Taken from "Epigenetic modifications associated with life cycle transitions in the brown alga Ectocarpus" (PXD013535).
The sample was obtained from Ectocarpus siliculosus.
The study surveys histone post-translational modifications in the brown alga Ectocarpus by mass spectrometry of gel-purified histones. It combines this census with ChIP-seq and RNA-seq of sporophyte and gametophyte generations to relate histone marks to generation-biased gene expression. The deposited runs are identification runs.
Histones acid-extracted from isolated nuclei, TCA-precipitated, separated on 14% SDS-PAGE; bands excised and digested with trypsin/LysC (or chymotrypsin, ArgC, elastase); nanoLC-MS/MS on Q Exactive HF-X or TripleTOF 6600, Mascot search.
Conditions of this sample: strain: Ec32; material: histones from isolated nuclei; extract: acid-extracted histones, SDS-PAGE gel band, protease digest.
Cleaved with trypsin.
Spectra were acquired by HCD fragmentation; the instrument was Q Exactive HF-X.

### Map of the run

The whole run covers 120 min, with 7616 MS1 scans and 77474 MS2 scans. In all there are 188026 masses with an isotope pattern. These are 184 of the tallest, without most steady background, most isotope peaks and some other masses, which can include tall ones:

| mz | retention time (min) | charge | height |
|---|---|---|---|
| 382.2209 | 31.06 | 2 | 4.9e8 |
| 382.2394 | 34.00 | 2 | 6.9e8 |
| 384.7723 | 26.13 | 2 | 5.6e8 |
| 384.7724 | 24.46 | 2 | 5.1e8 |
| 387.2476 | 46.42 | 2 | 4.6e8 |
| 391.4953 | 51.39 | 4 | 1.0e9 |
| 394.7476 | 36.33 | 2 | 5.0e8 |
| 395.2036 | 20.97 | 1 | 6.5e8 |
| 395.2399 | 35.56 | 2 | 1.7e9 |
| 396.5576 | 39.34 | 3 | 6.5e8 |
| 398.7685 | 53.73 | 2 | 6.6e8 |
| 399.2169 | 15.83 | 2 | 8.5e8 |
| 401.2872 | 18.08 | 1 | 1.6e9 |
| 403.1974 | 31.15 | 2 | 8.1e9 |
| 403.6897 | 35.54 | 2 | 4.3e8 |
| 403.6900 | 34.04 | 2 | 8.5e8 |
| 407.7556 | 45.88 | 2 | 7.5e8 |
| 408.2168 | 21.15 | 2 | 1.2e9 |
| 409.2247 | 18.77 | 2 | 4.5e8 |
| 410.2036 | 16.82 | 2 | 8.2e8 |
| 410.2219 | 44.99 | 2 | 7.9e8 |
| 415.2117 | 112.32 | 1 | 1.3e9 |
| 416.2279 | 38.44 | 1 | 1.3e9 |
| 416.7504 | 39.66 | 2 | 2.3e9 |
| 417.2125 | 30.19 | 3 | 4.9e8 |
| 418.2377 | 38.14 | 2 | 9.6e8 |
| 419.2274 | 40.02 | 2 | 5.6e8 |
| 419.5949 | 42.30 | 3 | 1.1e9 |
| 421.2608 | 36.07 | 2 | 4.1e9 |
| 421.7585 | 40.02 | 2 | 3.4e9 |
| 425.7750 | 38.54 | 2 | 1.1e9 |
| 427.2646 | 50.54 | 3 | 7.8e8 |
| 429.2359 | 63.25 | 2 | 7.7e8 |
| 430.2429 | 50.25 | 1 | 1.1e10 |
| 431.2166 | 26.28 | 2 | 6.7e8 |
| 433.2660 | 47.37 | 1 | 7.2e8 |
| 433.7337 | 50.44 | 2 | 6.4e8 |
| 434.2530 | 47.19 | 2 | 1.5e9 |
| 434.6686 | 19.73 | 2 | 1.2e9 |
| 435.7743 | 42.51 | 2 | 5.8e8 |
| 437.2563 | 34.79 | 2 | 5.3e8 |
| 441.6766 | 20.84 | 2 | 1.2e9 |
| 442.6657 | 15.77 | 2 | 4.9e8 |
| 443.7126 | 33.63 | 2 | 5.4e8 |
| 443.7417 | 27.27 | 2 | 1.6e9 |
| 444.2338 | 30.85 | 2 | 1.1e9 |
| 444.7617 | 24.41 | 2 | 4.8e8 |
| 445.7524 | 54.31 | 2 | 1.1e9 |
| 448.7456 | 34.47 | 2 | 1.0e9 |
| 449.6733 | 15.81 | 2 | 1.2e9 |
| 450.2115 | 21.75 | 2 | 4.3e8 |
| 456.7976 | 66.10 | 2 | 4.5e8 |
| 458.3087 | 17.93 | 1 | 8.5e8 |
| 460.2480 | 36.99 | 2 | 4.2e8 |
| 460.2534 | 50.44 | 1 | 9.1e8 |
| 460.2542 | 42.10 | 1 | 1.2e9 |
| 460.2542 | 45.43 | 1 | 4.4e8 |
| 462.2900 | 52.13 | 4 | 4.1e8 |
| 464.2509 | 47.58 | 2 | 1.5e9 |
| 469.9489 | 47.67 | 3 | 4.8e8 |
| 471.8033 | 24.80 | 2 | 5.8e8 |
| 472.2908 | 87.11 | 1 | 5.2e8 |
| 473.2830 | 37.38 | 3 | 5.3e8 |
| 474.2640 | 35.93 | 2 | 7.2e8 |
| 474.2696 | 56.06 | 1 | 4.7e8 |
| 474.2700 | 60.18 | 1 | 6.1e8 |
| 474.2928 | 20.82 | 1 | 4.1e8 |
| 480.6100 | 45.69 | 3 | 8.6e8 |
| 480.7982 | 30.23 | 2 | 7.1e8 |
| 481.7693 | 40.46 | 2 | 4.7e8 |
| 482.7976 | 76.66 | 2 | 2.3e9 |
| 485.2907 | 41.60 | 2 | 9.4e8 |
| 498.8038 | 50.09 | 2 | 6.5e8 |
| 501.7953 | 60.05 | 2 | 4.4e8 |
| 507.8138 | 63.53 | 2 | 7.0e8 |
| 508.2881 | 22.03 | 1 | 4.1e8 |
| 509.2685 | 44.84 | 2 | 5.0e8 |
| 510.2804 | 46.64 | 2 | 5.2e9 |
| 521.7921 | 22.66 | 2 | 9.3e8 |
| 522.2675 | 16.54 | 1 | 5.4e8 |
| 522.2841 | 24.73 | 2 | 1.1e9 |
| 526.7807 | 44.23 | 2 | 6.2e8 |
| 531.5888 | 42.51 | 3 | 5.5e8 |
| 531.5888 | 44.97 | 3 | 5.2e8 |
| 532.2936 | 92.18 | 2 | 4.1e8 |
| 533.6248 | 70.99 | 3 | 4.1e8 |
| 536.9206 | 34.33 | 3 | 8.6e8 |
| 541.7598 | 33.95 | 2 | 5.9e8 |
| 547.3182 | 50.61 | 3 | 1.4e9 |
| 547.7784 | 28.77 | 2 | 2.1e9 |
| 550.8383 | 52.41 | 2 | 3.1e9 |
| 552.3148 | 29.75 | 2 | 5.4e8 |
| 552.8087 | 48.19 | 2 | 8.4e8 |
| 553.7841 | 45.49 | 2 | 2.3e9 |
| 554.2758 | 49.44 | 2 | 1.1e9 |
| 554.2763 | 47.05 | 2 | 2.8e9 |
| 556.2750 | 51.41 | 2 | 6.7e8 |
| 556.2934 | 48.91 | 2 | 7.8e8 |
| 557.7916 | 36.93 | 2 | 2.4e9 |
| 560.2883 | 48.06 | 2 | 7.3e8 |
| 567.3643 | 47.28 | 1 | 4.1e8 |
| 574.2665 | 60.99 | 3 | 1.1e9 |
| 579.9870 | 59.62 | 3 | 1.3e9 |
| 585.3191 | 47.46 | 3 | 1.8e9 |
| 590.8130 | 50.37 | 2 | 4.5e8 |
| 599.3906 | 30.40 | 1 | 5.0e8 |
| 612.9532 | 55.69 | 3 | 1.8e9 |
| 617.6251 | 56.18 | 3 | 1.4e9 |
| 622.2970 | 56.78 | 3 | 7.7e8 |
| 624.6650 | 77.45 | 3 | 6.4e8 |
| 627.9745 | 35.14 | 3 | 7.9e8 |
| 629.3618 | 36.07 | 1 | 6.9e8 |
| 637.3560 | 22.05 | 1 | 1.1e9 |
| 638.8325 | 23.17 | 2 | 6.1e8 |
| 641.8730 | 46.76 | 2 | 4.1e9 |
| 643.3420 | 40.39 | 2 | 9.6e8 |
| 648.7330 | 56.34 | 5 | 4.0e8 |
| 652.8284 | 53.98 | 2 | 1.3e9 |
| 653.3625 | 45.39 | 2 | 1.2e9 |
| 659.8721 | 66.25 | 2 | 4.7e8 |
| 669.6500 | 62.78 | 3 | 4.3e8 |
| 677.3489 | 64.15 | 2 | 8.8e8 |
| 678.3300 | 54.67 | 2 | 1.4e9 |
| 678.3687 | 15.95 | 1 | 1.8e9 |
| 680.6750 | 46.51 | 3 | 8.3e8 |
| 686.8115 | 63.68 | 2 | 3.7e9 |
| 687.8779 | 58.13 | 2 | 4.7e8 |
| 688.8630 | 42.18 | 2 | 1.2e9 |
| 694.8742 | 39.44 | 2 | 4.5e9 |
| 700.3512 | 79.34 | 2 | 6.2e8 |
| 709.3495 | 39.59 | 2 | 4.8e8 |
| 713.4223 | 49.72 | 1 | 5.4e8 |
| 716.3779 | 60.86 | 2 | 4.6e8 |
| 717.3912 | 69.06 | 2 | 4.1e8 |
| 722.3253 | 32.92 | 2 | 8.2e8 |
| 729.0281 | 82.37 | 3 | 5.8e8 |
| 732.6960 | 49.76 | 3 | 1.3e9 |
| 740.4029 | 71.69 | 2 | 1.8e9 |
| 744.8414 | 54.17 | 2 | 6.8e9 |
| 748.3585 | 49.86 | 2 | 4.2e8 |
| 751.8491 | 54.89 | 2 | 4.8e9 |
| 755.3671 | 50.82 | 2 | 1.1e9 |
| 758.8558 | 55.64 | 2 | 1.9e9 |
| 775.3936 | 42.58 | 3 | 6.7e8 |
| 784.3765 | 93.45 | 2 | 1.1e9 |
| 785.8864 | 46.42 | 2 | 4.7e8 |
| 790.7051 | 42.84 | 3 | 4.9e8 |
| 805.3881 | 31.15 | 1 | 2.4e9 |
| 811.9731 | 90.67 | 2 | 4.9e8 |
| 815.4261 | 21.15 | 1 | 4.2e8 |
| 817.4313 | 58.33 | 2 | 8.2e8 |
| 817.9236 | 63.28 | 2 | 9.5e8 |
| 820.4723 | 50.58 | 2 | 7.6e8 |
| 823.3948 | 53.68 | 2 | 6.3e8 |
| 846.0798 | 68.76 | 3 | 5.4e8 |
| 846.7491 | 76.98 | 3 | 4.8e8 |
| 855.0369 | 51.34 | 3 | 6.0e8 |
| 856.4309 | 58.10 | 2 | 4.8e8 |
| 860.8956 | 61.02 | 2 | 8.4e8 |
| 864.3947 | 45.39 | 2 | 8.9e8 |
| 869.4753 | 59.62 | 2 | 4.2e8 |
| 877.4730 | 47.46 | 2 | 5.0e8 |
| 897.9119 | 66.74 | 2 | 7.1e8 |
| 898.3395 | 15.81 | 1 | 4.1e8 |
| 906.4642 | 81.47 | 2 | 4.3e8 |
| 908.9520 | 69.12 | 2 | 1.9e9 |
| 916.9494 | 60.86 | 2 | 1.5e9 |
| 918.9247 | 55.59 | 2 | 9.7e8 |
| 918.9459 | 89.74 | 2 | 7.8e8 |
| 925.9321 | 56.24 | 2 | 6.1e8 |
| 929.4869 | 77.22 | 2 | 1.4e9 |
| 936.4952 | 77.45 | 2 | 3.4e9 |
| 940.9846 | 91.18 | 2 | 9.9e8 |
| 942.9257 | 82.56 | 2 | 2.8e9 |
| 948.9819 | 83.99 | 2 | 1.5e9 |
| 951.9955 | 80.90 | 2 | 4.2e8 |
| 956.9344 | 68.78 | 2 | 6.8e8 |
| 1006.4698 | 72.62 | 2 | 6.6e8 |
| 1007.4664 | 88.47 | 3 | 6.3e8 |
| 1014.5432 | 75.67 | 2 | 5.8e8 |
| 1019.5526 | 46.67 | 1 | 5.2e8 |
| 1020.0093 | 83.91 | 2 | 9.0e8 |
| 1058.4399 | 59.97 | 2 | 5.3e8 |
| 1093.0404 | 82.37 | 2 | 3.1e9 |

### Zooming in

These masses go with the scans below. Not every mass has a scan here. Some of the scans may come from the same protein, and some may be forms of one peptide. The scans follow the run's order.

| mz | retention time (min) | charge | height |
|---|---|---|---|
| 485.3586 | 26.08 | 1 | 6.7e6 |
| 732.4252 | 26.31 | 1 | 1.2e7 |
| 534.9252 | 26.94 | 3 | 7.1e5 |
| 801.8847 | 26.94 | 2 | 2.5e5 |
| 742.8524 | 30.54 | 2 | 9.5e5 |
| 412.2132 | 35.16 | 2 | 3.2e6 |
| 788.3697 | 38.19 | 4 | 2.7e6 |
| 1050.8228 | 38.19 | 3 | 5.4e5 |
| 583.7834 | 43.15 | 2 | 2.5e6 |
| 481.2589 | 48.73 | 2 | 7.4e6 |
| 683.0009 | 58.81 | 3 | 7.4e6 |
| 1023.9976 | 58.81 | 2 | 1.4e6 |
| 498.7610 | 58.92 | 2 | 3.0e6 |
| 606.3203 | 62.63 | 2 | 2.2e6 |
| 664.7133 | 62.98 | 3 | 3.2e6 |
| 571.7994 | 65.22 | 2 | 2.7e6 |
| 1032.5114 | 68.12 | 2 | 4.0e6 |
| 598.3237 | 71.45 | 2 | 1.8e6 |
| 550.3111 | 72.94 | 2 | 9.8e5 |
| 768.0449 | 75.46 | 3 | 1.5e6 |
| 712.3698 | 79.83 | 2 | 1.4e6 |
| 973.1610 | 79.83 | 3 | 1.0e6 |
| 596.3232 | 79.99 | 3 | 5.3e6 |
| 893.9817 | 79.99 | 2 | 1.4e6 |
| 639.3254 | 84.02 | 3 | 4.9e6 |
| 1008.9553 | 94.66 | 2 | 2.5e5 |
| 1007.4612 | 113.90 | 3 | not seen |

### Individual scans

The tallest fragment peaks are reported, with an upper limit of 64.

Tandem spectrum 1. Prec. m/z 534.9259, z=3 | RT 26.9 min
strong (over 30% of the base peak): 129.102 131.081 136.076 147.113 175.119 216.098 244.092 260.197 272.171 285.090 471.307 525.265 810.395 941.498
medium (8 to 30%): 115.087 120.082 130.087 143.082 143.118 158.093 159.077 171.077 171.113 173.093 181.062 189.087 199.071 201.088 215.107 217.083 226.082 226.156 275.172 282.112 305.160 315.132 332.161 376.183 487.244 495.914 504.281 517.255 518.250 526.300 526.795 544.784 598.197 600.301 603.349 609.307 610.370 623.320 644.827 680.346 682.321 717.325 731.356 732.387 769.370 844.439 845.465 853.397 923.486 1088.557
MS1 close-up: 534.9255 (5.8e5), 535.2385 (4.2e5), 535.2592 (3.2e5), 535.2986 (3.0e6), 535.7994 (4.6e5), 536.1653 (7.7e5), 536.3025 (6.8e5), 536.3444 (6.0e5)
ID: NEAAENELEVKNDK, 99%
Protein: UDP-sulfoquinovose synthase, plastid (Esi_0076_0039, D8LSQ1)
Labelled peaks: 129.102 -> y1-H2O, 147.113 -> y1, 244.092 -> b2, 216.098 -> a2, 732.387 -> y6, 130.087 -> y1-NH3, 644.827 -> y11 2+, 226.082 -> b2-H2O, 845.465 -> y7, 544.784 -> y9 2+, 680.346 -> y12 2+, 504.281 -> y4, 376.183 -> y3, 609.307 -> y10 2+, 315.132 -> b3, 600.301 -> y10-H2O 2+, 603.349 -> y5, 1088.557 -> y9, 487.244 -> y4-NH3

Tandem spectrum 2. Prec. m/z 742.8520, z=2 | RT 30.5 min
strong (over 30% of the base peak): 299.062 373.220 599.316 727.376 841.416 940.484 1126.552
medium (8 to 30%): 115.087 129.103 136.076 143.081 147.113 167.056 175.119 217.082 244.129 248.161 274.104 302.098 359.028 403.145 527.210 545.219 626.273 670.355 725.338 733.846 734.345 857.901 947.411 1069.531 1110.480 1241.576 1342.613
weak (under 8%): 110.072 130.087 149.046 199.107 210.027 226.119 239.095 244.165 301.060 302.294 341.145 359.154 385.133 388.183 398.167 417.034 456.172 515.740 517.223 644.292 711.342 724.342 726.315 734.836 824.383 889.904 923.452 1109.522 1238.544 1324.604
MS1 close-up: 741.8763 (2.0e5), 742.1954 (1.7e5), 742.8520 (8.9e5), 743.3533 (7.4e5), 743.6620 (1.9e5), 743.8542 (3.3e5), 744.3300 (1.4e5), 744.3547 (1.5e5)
ID: AATDGEVNGAPEPTR, 99%
Protein: UDP-sulfoquinovose synthase, plastid (Esi_0076_0039, D8LSQ1)
Labelled peaks: 599.316 -> y5, 841.416 -> y8, 940.484 -> y9, 727.376 -> y7, 373.220 -> y3, 1126.552 -> y11, 143.081 -> b2, 175.119 -> y1, 1241.576 -> y12, 670.355 -> y6, 527.210 -> b6-H2O, 115.087 -> a2, 545.219 -> b6, 403.145 -> internal TDGE, 734.345 -> p-NH3 2+, 1069.531 -> y10, 217.082 -> internal TD, 244.129 -> b3, 274.104 -> internal TDG, 302.098 -> internal DGE, 733.846 -> p-H2O 2+, 1342.613 -> y13, 626.273 -> b7-H2O, 199.107 -> internal PT, 923.452 -> y9-NH3, 824.383 -> y8-NH3, 341.145 -> b4-H2O, 644.292 -> b7, 359.154 -> b4, 226.119 -> b3-H2O, 398.167 -> b5-H2O, 1109.522 -> y11-NH3, 517.223 -> a6, 1324.604 -> y13-H2O

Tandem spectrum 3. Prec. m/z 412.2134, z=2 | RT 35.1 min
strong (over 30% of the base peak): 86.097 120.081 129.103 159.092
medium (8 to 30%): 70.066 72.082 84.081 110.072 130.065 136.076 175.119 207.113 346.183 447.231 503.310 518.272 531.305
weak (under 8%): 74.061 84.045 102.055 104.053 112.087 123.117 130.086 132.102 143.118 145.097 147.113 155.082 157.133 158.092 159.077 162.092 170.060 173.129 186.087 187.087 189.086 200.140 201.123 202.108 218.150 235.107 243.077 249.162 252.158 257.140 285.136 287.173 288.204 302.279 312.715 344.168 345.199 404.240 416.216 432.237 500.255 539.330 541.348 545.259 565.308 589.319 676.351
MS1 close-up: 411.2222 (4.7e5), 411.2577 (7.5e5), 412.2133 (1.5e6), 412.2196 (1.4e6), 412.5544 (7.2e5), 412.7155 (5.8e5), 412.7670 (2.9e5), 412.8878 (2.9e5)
ID: unassigned

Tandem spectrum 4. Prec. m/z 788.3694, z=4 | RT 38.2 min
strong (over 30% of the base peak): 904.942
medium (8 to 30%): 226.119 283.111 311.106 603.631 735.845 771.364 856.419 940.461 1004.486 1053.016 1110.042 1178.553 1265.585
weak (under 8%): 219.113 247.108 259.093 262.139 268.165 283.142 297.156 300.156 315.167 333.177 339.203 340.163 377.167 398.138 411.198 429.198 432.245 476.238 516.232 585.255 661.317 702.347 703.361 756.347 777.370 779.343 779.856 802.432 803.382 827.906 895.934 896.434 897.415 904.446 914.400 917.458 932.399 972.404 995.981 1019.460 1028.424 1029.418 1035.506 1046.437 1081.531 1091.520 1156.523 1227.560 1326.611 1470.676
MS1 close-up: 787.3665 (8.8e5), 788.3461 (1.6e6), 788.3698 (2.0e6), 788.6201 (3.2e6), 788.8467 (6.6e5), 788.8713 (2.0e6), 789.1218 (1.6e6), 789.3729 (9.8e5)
ID: AVEESSSNQGGPQAPGIAGSVAHDKDNDVEGK, 99%
Protein: RRM domain-containing protein (Esi_0003_0286, D7FW71)
Labelled peaks: 904.942 -> y18 2+, 940.461 -> y19 2+, 603.631 -> y18 3+, 771.364 -> y15 2+, 226.119 -> internal PQ, 856.419 -> y17 2+, 1110.042 -> y23 2+, 1053.016 -> y21 2+, 1004.486 -> y20 2+, 735.845 -> y14 2+, 702.347 -> y21 3+, 896.434 -> y18-NH3 2+, 300.156 -> b3, 1046.437 -> b11, 895.934 -> y18-H2O 2+, 1156.523 -> y10, 1081.531 -> y22 2+, 297.156 -> internal PQA, 259.093 -> internal EE, 1227.560 -> y11, 432.245 -> y4, 333.177 -> y3, 904.446 -> y8, 429.198 -> b4, 1019.460 -> y9, 932.399 -> b9, 1029.418 -> b11-NH3, 661.317 -> y6, 827.906 -> y16 2+, 995.981 -> y20-NH3 2+, 268.165 -> internal PGI, 283.142 -> internal GPQ, 339.203 -> internal APGI, 516.232 -> b5, 1470.676 -> y14, 315.167 -> y3-H2O, 1028.424 -> b11-H2O, 585.255 -> b6-H2O, 340.163 -> internal QGGP

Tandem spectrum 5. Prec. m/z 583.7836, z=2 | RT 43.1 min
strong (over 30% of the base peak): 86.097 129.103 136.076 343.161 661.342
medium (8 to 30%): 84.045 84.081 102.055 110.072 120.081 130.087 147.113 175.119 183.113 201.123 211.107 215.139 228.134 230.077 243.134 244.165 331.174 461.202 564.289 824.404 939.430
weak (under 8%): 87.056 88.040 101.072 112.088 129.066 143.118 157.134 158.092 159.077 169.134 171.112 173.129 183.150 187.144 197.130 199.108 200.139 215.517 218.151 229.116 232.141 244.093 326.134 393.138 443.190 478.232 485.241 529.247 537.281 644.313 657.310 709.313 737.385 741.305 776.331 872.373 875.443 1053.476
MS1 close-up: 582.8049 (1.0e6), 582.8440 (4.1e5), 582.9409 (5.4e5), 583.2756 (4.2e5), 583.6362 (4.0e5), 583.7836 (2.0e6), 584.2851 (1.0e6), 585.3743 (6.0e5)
ID: LNDYPGFQGR, 99%
Protein: NADP-dependent oxidoreductase domain-containing protein (Esi_0036_0008, D8LL89)
Labelled peaks: 86.097 -> Imm-L/I, 661.342 -> y6, 136.076 -> Imm-Y, 343.161 -> b3, 120.081 -> Imm-F, 228.134 -> b2, 175.119 -> y1, 939.430 -> y8, 824.404 -> y7, 230.077 -> internal ND, 331.174 -> y6 2+, 564.289 -> y5, 211.107 -> b2-NH3, 84.045 -> Imm-Q-NH3, 326.134 -> b3-NH3, 101.072 -> Imm-Q, 200.139 -> a2, 1053.476 -> y9, 644.313 -> y6-NH3, 87.056 -> Imm-N, 158.092 -> y1-NH3, 112.088 -> Imm-R-NH3, 232.141 -> y2, 88.040 -> Imm-D, 393.138 -> internal NDY

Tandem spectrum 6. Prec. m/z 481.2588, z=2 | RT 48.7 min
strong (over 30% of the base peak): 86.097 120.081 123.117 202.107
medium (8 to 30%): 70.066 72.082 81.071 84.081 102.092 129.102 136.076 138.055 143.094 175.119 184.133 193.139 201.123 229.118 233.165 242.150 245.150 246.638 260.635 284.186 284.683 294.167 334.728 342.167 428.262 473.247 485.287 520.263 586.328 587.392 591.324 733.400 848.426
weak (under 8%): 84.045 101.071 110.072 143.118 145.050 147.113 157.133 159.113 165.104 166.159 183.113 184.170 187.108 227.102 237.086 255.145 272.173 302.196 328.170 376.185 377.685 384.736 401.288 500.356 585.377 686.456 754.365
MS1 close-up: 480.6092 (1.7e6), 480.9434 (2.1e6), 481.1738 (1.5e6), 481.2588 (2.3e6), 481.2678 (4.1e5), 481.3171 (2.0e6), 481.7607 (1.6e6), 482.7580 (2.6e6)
ID: IDFISNPR, 99%
Protein: UDP-sulfoquinovose synthase, plastid (Esi_0076_0039, D8LSQ1)
Labelled peaks: 86.097 -> Imm-L/I, 120.081 -> Imm-F, 473.247 -> y4, 175.119 -> y1, 229.118 -> b2, 70.066 -> Imm-P, 733.400 -> y6, 201.123 -> a2, 586.328 -> y5, 848.426 -> y7, 255.145 -> y2-NH3, 376.185 -> b3, 272.173 -> y2
Likely interfering peptide: RHPEYAVSVLLR (3+, m/z 480.61): 294.167 -> b2, 401.288 -> y3, 500.356 -> y4, 520.263 -> b4, 686.456 -> y6, 754.365 -> b6

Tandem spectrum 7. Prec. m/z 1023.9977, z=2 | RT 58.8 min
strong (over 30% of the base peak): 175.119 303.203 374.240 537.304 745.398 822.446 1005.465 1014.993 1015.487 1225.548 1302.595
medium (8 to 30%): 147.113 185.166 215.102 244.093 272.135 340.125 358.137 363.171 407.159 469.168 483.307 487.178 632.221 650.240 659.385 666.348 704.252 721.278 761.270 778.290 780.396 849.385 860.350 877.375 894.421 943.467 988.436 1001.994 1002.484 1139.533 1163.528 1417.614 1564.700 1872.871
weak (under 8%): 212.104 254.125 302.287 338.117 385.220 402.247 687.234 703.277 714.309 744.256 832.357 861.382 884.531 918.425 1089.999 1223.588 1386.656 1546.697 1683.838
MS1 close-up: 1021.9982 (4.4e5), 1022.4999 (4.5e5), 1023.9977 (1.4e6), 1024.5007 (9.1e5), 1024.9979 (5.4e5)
ID: LVNRFDYDSDYGTVLNR, 99%
Protein: UDP-sulfoquinovose synthase, plastid (Esi_0076_0039, D8LSQ1)
Labelled peaks: 822.446 -> y7, 1225.548 -> b10, 1015.487 -> p-NH3 2+, 745.398 -> b6, 1302.595 -> y11, 175.119 -> y1, 1014.993 -> p-H2O 2+, 1564.700 -> y13, 272.135 -> y2-NH3, 1139.533 -> y10, 1872.871 -> b16, 185.166 -> a2, 483.307 -> b4, 1417.614 -> y12, 659.385 -> y6, 402.247 -> y3, 714.309 -> b12-H2O 2+, 385.220 -> y3-NH3, 1546.697 -> b13

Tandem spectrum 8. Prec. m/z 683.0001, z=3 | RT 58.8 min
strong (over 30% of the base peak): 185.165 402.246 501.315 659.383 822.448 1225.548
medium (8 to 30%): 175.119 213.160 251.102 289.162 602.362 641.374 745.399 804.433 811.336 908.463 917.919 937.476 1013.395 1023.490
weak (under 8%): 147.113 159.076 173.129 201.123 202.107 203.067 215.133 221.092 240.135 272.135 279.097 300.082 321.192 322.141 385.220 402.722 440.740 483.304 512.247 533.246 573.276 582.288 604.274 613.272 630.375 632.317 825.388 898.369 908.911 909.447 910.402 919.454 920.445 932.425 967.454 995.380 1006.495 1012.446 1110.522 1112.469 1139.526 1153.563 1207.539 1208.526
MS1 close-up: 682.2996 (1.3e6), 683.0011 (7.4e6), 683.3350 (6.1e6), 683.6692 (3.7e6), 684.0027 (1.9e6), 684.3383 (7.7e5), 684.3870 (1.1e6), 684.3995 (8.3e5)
The same neutral mass as scan 7, in a different charge state and at about the same time. Recurring here: scan 7's b4, b6, b10, y1, y3, y6, y7 and y10.
ID: LVNRFDYDSDYGTVLNR, 99%
Protein: UDP-sulfoquinovose synthase, plastid (Esi_0076_0039, D8LSQ1)
Labelled peaks: 659.383 -> y6, 1225.548 -> b10, 185.165 -> a2, 822.448 -> y7, 402.246 -> y3, 501.315 -> y4, 602.362 -> y5, 745.399 -> b6, 1023.490 -> b8, 641.374 -> y6-H2O, 917.919 -> y15 2+, 937.476 -> y8, 175.119 -> y1, 213.160 -> b2, 251.102 -> internal DY-CO, 908.463 -> b7, 289.162 -> y2, 804.433 -> y7-H2O, 279.097 -> internal DY, 1110.522 -> b9, 1207.539 -> b10-H2O, 483.304 -> b4, 272.135 -> y2-NH3, 402.722 -> y7-H2O 2+, 533.246 -> internal NRFD, 908.911 -> y15-H2O 2+, 203.067 -> internal DS, 173.129 -> internal TV-CO, 1006.495 -> y9-H2O, 512.247 -> b8 2+, 1208.526 -> b10-NH3, 967.454 -> y16 2+, 385.220 -> y3-NH3, 159.076 -> internal GT, 201.123 -> internal TV, 630.375 -> b5, 321.192 -> y6-H2O 2+, 1139.526 -> y10, 604.274 -> b10-H2O 2+, 613.272 -> b10 2+, 221.092 -> internal YG, 322.141 -> internal YGT, 920.445 -> y8-NH3

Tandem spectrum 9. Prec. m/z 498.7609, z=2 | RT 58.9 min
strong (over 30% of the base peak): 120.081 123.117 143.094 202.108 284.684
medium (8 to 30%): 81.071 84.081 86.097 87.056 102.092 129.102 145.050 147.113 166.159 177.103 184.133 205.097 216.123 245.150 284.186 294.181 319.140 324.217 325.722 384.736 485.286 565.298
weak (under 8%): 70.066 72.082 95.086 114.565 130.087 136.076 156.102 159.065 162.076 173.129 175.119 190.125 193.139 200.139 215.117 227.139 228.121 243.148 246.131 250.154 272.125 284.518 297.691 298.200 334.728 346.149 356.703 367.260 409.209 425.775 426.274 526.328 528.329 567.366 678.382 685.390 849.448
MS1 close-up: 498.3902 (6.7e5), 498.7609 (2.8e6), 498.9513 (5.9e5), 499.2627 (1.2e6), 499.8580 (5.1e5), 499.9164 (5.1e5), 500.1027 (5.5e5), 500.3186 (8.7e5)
ID: FGNLGVDFK, 99%
Protein: UDP-sulfoquinovose synthase, plastid (Esi_0076_0039, D8LSQ1)
Labelled peaks: 120.081 -> Imm-F, 84.081 -> Imm-K-NH3, 294.181 -> y2, 86.097 -> Imm-L/I, 205.097 -> b2, 319.140 -> b3, 129.102 -> y1-H2O, 147.113 -> y1, 565.298 -> y5, 177.103 -> a2, 87.056 -> Imm-N, 72.082 -> Imm-V, 409.209 -> y3, 849.448 -> y8, 130.087 -> y1-NH3, 272.125 -> internal GVD, 678.382 -> y6, 246.131 -> y4-NH3 2+

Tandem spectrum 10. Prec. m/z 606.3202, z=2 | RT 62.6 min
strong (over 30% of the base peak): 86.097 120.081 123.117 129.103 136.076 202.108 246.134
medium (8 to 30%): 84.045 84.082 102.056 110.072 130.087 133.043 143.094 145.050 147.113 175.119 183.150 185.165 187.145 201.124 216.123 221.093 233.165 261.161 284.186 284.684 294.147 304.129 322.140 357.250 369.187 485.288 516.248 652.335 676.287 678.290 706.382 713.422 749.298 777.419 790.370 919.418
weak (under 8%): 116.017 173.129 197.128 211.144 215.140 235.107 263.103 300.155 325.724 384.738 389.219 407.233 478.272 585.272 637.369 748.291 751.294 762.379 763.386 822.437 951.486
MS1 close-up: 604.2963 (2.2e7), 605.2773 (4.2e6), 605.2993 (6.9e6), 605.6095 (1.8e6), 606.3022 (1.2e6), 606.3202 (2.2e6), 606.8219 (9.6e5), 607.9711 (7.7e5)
ID: YGTLADIALM[Oxidation]K, 99%
Protein: RRM domain-containing protein (Esi_0003_0286, D7FW71)
Labelled peaks: 86.097 -> Imm-L/I, 136.076 -> Imm-Y, 129.103 -> y1-H2O, 147.113 -> y1, 84.082 -> Imm-K-NH3, 221.093 -> b2, 777.419 -> y7, 322.140 -> b3, 294.147 -> y2, 130.087 -> y1-NH3, 304.129 -> b3-H2O, 713.422 -> y7-CH4SO, 706.382 -> y6, 478.272 -> y4, 407.233 -> y3, 300.155 -> internal LAD

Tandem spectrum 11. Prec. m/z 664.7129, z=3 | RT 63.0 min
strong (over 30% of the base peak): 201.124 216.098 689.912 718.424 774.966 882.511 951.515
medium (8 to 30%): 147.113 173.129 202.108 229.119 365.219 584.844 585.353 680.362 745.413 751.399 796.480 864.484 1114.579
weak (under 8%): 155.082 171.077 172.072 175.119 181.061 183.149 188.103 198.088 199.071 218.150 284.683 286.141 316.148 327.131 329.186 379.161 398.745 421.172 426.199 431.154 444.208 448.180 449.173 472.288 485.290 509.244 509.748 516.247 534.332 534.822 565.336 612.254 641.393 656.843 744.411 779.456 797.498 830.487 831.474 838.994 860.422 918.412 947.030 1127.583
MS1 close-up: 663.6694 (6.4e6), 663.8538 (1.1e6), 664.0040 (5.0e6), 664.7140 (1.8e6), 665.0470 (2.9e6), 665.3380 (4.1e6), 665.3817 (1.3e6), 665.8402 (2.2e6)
ID: VESQLGPITGTIPLTRPGR, 99%
Protein: GOLD domain-containing protein (Esi_0141_0018, D8LF42)
Labelled peaks: 718.424 -> y14 2+, 689.912 -> y13 2+, 774.966 -> y15 2+, 882.511 -> y17 2+, 201.124 -> a2, 229.119 -> b2, 584.844 -> y11 2+, 796.480 -> y7, 175.119 -> y1, 838.994 -> y16 2+, 779.456 -> y7-NH3, 398.745 -> y7 2+, 444.208 -> b4, 485.290 -> y4, 947.030 -> y18 2+, 155.082 -> internal GP, 316.148 -> b3, 426.199 -> b4-H2O, 830.487 -> y16-NH3 2+
Likely interfering peptide: TNYSLADTVFAK (2+, m/z 665.34): 147.113 -> y1, 216.098 -> b2, 218.150 -> y2, 365.219 -> y3, 379.161 -> b3, 565.336 -> y5, 680.362 -> y6, 751.399 -> y7, 864.484 -> y8, 951.515 -> y9, 1114.579 -> y10

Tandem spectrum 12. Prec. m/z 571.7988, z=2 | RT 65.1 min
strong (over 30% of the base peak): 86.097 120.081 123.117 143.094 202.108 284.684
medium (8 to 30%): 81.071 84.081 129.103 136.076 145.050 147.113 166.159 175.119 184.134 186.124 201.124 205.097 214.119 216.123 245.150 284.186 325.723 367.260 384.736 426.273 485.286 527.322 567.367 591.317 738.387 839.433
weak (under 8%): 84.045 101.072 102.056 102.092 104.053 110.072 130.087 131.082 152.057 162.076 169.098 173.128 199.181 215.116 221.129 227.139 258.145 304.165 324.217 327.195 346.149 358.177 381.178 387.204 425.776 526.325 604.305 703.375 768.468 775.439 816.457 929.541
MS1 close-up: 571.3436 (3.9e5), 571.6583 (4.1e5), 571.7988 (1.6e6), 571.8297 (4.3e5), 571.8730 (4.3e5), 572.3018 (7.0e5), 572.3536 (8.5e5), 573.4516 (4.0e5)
ID: FGVTFPIM[Oxidation]SK, 99%
Protein: Glutathione peroxidase (GPX, D8LUB8)
Labelled peaks: 86.097 -> Imm-L/I, 120.081 -> Imm-F, 84.081 -> Imm-K-NH3, 129.103 -> y1-H2O, 591.317 -> y5, 205.097 -> b2, 839.433 -> y7, 147.113 -> y1, 527.322 -> y5-CH4SO, 738.387 -> y6, 381.178 -> y3, 130.087 -> y1-NH3, 258.145 -> internal GVT, 775.439 -> y7-CH4SO, 358.177 -> internal PIM[Oxidation], 387.204 -> b4-H2O, 304.165 -> b3, 104.053 -> Imm-M

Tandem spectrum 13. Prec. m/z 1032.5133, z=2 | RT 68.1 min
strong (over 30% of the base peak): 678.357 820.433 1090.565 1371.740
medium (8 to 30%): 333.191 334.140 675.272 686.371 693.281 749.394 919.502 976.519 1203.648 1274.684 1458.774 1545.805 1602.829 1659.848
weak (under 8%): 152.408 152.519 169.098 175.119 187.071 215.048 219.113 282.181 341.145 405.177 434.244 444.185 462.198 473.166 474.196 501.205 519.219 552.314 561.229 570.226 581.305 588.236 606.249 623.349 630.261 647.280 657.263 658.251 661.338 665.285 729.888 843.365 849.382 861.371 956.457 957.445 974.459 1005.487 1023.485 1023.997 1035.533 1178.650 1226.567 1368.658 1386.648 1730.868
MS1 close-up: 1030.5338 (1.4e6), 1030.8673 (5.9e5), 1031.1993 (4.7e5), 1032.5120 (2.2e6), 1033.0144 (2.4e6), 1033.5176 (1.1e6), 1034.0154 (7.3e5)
ID: GEFAGGSSPALGGGVAAPFTGTR, 99%
Protein: RRM domain-containing protein (Esi_0003_0286, D7FW71)
Labelled peaks: 1371.740 -> y15, 678.357 -> y6, 1090.565 -> y12, 820.433 -> y8, 749.394 -> y7, 1203.648 -> y13, 1458.774 -> y16, 334.140 -> b3, 1659.848 -> y19, 686.371 -> y15 2+, 675.272 -> b8-H2O, 976.519 -> y10, 1545.805 -> y17, 333.191 -> y3, 1602.829 -> y18, 693.281 -> b8, 1274.684 -> y14, 919.502 -> y9, 175.119 -> y1, 187.071 -> b2, 588.236 -> b7-H2O, 519.219 -> b6, 405.177 -> b4, 974.459 -> b11, 606.249 -> b7, 462.198 -> b5, 843.365 -> b10-H2O, 169.098 -> internal PA, 861.371 -> b10, 1023.997 -> p-NH3 2+, 219.113 -> internal FA, 444.185 -> b5-H2O, 501.205 -> b6-H2O, 729.888 -> y16 2+, 581.305 -> y5, 1368.658 -> b17-H2O, 1730.868 -> y20, 661.338 -> y6-NH3, 665.285 -> a8, 282.181 -> internal PAL

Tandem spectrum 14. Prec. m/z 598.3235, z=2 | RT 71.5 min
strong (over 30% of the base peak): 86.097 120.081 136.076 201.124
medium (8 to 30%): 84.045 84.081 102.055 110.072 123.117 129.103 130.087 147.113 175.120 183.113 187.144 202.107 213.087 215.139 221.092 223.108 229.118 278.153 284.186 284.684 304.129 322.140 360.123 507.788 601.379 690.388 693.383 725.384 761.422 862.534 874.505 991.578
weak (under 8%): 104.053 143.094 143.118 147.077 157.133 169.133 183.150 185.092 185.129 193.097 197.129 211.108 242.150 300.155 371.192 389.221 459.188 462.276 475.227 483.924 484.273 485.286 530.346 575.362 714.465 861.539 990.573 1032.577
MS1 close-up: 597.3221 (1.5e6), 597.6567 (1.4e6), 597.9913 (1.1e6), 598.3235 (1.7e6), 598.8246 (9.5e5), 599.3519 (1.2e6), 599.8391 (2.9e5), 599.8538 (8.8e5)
Against scan 10, the neutral mass is about 15.99 Da lighter. The peaks in common include that scan's b2, b3 and y1. Moved by the same mass: that scan's y2 to 278.153, y4 to 462.276, y6 to 690.388, y7 to 761.422.
ID: YGTLADIALMK, 99%
Protein: RRM domain-containing protein (Esi_0003_0286, D7FW71)
Labelled peaks: 86.097 -> Imm-L/I, 136.076 -> Imm-Y, 761.422 -> y7, 129.103 -> y1-H2O, 221.092 -> b2, 147.113 -> y1, 84.081 -> Imm-K-NH3, 322.140 -> b3, 278.153 -> y2, 690.388 -> y6, 507.788 -> y10-H2O 2+, 874.505 -> y8, 130.087 -> y1-NH3, 304.129 -> b3-H2O, 300.155 -> internal LAD, 575.362 -> y5, 462.276 -> y4, 193.097 -> a2, 1032.577 -> y10, 371.192 -> internal ADIA, 104.053 -> Imm-M

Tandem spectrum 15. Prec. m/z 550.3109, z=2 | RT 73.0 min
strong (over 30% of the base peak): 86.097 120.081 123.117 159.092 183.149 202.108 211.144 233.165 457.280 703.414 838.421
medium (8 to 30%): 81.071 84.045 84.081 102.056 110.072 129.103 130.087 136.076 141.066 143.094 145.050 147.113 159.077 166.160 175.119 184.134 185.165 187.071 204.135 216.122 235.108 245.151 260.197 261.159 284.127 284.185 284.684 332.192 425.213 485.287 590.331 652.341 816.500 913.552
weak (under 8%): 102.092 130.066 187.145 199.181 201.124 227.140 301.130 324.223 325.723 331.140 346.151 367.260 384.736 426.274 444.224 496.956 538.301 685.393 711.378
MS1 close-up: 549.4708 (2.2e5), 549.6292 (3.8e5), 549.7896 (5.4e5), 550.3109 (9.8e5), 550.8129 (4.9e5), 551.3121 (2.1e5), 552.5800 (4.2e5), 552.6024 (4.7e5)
ID: ADPIIGSWLK, 99%
Protein: NADP-dependent oxidoreductase domain-containing protein (Esi_0036_0008, D8LL89)
Labelled peaks: 86.097 -> Imm-L/I, 703.414 -> y6, 457.280 -> y8 2+, 159.092 -> Imm-W, 129.103 -> y1-H2O, 84.081 -> Imm-K-NH3, 590.331 -> y5, 147.113 -> y1, 816.500 -> y7, 187.071 -> b2, 159.077 -> a2, 284.127 -> b3, 130.087 -> y1-NH3, 260.197 -> y2, 913.552 -> y8, 444.224 -> internal IGSW, 331.140 -> internal GSW

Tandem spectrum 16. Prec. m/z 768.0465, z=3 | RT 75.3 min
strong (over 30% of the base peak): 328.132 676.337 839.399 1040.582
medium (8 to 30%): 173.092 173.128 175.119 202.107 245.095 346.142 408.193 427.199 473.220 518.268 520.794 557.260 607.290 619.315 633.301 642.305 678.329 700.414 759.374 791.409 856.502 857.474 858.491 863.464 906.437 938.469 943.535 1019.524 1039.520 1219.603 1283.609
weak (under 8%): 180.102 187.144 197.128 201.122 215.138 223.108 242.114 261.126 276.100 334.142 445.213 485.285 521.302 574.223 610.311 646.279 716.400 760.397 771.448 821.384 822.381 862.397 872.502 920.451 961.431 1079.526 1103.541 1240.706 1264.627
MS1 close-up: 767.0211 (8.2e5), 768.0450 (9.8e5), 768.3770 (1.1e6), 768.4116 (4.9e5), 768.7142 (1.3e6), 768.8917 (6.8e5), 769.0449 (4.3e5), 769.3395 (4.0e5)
ID: FLM[Oxidation]QAALDIPM[Oxidation]TVYGTGGQTR, 99%
Protein: UDP-sulfoquinovose synthase, plastid (Esi_0076_0039, D8LSQ1)
Labelled peaks: 839.399 -> y8, 676.337 -> y7, 328.132 -> internal PM[Oxidation]T-H2O, 642.305 -> y12 2+, 245.095 -> internal PM[Oxidation], 1039.520 -> y10, 906.437 -> b8, 938.469 -> y9, 175.119 -> y1, 346.142 -> internal PM[Oxidation]T, 518.268 -> y5, 678.329 -> b6, 1019.524 -> b9, 633.301 -> y12-H2O 2+, 619.315 -> y6, 607.290 -> b5, 173.128 -> internal TV-CO, 1283.609 -> y12, 408.193 -> b3, 1219.603 -> y12-CH4SO, 791.409 -> b7, 201.122 -> internal TV, 445.213 -> internal PM[Oxidation]TV, 276.100 -> internal M[Oxidation]Q, 920.451 -> y9-H2O, 261.126 -> internal LM[Oxidation], 822.381 -> y8-H2O 13C, 821.384 -> y8-H2O

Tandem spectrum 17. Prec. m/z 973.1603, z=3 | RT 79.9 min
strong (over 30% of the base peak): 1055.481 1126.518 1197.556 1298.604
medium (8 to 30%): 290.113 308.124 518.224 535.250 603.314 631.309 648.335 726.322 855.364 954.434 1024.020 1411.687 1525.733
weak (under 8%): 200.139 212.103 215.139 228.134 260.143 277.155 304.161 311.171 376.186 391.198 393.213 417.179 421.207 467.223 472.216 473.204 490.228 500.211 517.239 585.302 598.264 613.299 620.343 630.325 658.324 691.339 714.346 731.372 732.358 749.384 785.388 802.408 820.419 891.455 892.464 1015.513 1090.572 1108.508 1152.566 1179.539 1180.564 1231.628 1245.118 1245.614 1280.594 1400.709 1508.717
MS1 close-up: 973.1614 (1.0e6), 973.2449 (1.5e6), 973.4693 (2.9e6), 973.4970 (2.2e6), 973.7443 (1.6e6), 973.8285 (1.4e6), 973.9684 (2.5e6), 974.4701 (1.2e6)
ID: C[Propionamide]LEAAVVNPPAANGPVEIFNQVAETHR, 25%
Protein: UDP-sulfoquinovose synthase, plastid (Esi_0076_0039, D8LSQ1), if the peptide is right
Labelled peaks: 1024.020 -> y19 2+, 613.299 -> y5, 630.325 -> a6, 891.455 -> y16 2+, 417.179 -> b3, 1015.513 -> y19-NH3 2+, 658.324 -> b6, 260.143 -> a2

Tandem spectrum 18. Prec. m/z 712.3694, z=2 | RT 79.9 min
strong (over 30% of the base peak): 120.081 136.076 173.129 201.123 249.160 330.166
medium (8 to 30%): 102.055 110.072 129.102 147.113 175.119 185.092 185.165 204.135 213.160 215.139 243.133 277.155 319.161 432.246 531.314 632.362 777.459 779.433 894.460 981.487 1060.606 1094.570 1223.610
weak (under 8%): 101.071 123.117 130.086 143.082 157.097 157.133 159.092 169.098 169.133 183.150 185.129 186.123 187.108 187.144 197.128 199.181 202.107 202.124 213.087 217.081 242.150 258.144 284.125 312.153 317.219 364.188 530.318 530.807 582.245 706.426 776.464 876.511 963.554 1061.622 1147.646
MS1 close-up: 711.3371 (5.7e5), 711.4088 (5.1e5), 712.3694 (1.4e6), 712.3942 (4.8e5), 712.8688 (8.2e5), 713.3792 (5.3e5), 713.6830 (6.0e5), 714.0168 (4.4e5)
ID: SLELSDFTVLDGK, 99%
Protein: Glutathione peroxidase (GPX, D8LUB8)
Labelled peaks: 173.129 -> a2, 201.123 -> b2, 120.081 -> Imm-F, 330.166 -> b3, 981.487 -> y9, 129.102 -> y1-H2O, 204.135 -> y2, 432.246 -> y4, 147.113 -> y1, 215.139 -> internal LE-CO, 319.161 -> y3, 1094.570 -> y10, 185.165 -> internal VL-CO, 531.314 -> y5, 213.160 -> internal VL, 1223.610 -> y11, 102.055 -> Imm-E, 243.133 -> internal LE, 632.362 -> y6, 894.460 -> y8, 779.433 -> y7, 130.086 -> y1-NH3, 186.123 -> y2-H2O, 202.124 -> b2 13C, 187.108 -> y2-NH3, 312.153 -> b3-H2O

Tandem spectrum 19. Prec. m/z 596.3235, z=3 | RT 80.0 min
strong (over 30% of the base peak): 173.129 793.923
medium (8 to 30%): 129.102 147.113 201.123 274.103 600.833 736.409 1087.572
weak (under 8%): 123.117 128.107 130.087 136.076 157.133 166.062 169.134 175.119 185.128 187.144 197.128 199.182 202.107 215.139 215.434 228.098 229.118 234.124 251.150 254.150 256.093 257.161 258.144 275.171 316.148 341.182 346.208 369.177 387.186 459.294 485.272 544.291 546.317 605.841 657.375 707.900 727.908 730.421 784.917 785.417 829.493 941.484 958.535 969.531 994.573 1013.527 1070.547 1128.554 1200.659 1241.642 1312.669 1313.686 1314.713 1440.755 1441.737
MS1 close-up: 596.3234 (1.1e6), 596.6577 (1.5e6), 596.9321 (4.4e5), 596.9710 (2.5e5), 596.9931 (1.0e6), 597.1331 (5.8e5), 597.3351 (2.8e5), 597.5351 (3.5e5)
ID: SLDGTLLEEVRDIAQK, 99%
Protein: UDP-sulfoquinovose synthase, plastid (Esi_0076_0039, D8LSQ1)
Labelled peaks: 173.129 -> a2, 793.923 -> y14 2+, 201.123 -> b2, 736.409 -> y13 2+, 1087.572 -> y9, 274.103 -> internal DGT, 600.833 -> y10 2+, 147.113 -> y1, 129.102 -> y1-H2O, 657.375 -> y11 2+, 1200.659 -> y10, 785.417 -> y14-NH3 2+, 784.917 -> y14-H2O 2+, 258.144 -> y2-NH3, 256.093 -> internal DGT-H2O, 346.208 -> y3, 316.148 -> b3, 958.535 -> y8, 387.186 -> internal LDGT, 275.171 -> y2, 130.087 -> y1-NH3, 257.161 -> y2-H2O, 459.294 -> y4, 829.493 -> y7, 707.900 -> y12 2+, 544.291 -> y9 2+, 229.118 -> internal LD, 157.133 -> internal IA-CO, 185.128 -> internal IA, 730.421 -> y6, 197.128 -> internal TL-H2O, 187.144 -> internal TL-CO, 1070.547 -> y9-NH3, 215.139 -> internal TL

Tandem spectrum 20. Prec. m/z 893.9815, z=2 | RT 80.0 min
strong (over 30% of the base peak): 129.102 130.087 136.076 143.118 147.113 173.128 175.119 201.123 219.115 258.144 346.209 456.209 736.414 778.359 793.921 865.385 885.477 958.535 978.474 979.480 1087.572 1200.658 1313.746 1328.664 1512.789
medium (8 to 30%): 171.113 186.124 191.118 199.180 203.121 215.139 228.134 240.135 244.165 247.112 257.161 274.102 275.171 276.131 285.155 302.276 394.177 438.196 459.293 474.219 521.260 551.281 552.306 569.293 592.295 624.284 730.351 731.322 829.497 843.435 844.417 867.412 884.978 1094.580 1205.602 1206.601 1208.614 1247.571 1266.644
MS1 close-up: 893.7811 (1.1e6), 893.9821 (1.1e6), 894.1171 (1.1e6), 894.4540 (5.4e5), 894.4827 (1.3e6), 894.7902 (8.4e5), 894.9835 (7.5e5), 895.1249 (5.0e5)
The same neutral mass as scan 19, in a different charge state and at about the same time. Recurring here: scan 19's y3, y4, y7, y8, y9, y10, y13 2+ and y14 2+.
ID: SLDGTLLEEVRDIAQK, 99%
Protein: UDP-sulfoquinovose synthase, plastid (Esi_0076_0039, D8LSQ1)
Labelled peaks: 129.102 -> y1-H2O, 173.128 -> a2, 1200.658 -> y10, 147.113 -> y1, 1087.572 -> y9, 736.414 -> y13 2+, 201.123 -> b2, 258.144 -> y2-NH3, 346.209 -> y3, 130.087 -> y1-NH3, 456.209 -> b5-H2O, 1512.789 -> b14, 958.535 -> y8, 885.477 -> p-NH3 2+, 793.921 -> y14 2+, 1313.746 -> y11, 1328.664 -> b12, 569.293 -> b6-H2O, 275.171 -> y2, 459.293 -> y4, 829.497 -> y7, 257.161 -> y2-H2O, 884.978 -> p-H2O 2+, 215.139 -> internal TL, 474.219 -> b5, 274.102 -> internal DGT

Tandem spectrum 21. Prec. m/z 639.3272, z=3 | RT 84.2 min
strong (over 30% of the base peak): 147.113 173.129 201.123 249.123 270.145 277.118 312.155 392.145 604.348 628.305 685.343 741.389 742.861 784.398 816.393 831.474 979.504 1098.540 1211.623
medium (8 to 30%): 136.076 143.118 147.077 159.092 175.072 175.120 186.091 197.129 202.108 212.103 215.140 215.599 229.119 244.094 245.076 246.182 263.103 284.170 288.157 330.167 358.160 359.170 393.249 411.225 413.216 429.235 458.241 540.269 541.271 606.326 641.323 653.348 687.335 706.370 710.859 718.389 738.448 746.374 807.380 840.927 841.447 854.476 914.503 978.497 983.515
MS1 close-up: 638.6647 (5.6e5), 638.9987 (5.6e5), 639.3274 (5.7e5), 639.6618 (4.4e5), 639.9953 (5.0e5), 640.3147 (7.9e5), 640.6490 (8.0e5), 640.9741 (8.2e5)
ID: FEDITVLDEILSQEHK, 99%
Protein: RRM domain-containing protein (Esi_0003_0286, D7FW71)
Labelled peaks: 249.123 -> a2, 741.389 -> y6, 628.305 -> y5, 1211.623 -> y10, 392.145 -> b3, 1098.540 -> y9, 277.118 -> b2, 312.155 -> internal DIT-H2O, 147.113 -> y1, 330.167 -> internal DIT, 854.476 -> y7, 284.170 -> y2, 358.160 -> internal EDI, 983.515 -> y8, 429.235 -> internal DITV, 706.370 -> y12 2+, 541.271 -> y4, 413.216 -> y3, 687.335 -> b6-H2O

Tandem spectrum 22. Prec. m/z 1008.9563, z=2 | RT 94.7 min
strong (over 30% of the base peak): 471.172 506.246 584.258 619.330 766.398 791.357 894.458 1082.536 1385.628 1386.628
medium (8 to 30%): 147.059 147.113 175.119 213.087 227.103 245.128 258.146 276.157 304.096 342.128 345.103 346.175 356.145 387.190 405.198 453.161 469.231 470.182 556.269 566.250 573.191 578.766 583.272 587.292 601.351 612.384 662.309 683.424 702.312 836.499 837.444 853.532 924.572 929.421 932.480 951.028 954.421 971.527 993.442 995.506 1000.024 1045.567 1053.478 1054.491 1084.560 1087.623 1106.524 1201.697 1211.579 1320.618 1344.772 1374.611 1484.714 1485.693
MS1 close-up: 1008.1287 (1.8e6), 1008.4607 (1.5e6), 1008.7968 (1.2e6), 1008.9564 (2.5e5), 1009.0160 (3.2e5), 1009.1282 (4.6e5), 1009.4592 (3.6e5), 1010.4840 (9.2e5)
ID: M[Oxidation]GTDYIDVLSFGDWPER, 90%
Protein: NADP-dependent oxidoreductase domain-containing protein (Esi_0036_0008, D8LL89)
Labelled peaks: 175.119 -> y1, 993.442 -> y8, 587.292 -> y4, 1320.618 -> y11, 1106.524 -> y9, 702.312 -> y5

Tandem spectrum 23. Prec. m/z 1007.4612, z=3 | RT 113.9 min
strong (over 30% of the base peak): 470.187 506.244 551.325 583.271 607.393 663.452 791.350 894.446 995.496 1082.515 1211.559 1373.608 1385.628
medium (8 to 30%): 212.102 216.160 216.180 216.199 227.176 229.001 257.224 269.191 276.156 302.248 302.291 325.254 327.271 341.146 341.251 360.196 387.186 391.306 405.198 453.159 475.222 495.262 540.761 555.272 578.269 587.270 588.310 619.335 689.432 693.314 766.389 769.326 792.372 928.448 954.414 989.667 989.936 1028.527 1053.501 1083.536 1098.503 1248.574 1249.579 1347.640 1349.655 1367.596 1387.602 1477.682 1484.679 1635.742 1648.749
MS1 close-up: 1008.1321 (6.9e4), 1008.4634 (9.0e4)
ID: unknown

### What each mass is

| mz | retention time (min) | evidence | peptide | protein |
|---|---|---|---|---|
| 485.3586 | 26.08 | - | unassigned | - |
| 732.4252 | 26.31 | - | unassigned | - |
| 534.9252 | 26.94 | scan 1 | NEAAENELEVKNDK | UDP-sulfoquinovose synthase, plastid (D8LSQ1) |
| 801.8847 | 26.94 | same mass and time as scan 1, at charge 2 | NEAAENELEVKNDK | UDP-sulfoquinovose synthase, plastid (D8LSQ1) |
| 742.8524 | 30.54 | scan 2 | AATDGEVNGAPEPTR | UDP-sulfoquinovose synthase, plastid (D8LSQ1) |
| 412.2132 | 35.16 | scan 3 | unassigned | - |
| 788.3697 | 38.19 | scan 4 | AVEESSSNQGGPQAPGIAGSVAHDKDNDVEGK | RRM domain-containing protein (D7FW71) |
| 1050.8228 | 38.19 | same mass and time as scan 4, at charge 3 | AVEESSSNQGGPQAPGIAGSVAHDKDNDVEGK | RRM domain-containing protein (D7FW71) |
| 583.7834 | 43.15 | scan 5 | LNDYPGFQGR | NADP-dependent oxidoreductase domain-containing protein (D8LL89) |
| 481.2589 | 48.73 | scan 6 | IDFISNPR | UDP-sulfoquinovose synthase, plastid (D8LSQ1) |
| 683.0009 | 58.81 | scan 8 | LVNRFDYDSDYGTVLNR | UDP-sulfoquinovose synthase, plastid (D8LSQ1) |
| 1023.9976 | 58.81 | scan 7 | LVNRFDYDSDYGTVLNR | UDP-sulfoquinovose synthase, plastid (D8LSQ1) |
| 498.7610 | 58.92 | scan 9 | FGNLGVDFK | UDP-sulfoquinovose synthase, plastid (D8LSQ1) |
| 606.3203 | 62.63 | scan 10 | YGTLADIALM[Oxidation]K | RRM domain-containing protein (D7FW71) |
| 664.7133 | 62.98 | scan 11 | VESQLGPITGTIPLTRPGR | GOLD domain-containing protein (D8LF42) |
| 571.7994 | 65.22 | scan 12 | FGVTFPIM[Oxidation]SK | GPX |
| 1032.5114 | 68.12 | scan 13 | GEFAGGSSPALGGGVAAPFTGTR | RRM domain-containing protein (D7FW71) |
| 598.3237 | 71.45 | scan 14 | YGTLADIALMK | RRM domain-containing protein (D7FW71) |
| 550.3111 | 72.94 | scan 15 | ADPIIGSWLK | NADP-dependent oxidoreductase domain-containing protein (D8LL89) |
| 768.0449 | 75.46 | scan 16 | FLM[Oxidation]QAALDIPM[Oxidation]TVYGTGGQTR | UDP-sulfoquinovose synthase, plastid (D8LSQ1) |
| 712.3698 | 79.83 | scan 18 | SLELSDFTVLDGK | GPX |
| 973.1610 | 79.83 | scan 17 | C[Propionamide]LEAAVVNPPAANGPVEIFNQVAETHR (only a guess) | UDP-sulfoquinovose synthase, plastid (D8LSQ1), if the peptide is right |
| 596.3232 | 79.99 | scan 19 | SLDGTLLEEVRDIAQK | UDP-sulfoquinovose synthase, plastid (D8LSQ1) |
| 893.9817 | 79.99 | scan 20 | SLDGTLLEEVRDIAQK | UDP-sulfoquinovose synthase, plastid (D8LSQ1) |
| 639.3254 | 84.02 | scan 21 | FEDITVLDEILSQEHK | RRM domain-containing protein (D7FW71) |
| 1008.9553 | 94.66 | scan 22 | M[Oxidation]GTDYIDVLSFGDWPER | NADP-dependent oxidoreductase domain-containing protein (D8LL89) |
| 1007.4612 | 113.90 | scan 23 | unassigned | - |

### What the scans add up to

- Scans 1, 2, 6, 7, 8, 9, 16, 19 and 20: 7 peptides of UDP-sulfoquinovose synthase, plastid (Esi_0076_0039, D8LSQ1). These scans cover residues 319-356, 409-455 and 478-492 of its 502 residues. Scan 17 may belong here too.
- Scans 4, 10, 13, 14 and 21: 4 peptides of RRM domain-containing protein (Esi_0003_0286, D7FW71). These scans cover residues 118-149, 171-181, 196-211 and 329-351 of its 502 residues.
- Scans 5, 15 and 22: 3 peptides of NADP-dependent oxidoreductase domain-containing protein (Esi_0036_0008, D8LL89). These scans cover residues 55-64, 112-128 and 256-265 of its 388 residues.
- Scans 12 and 18: 2 peptides of Glutathione peroxidase (GPX, D8LUB8). These scans cover residues 21-33 and 108-117 of its 194 residues.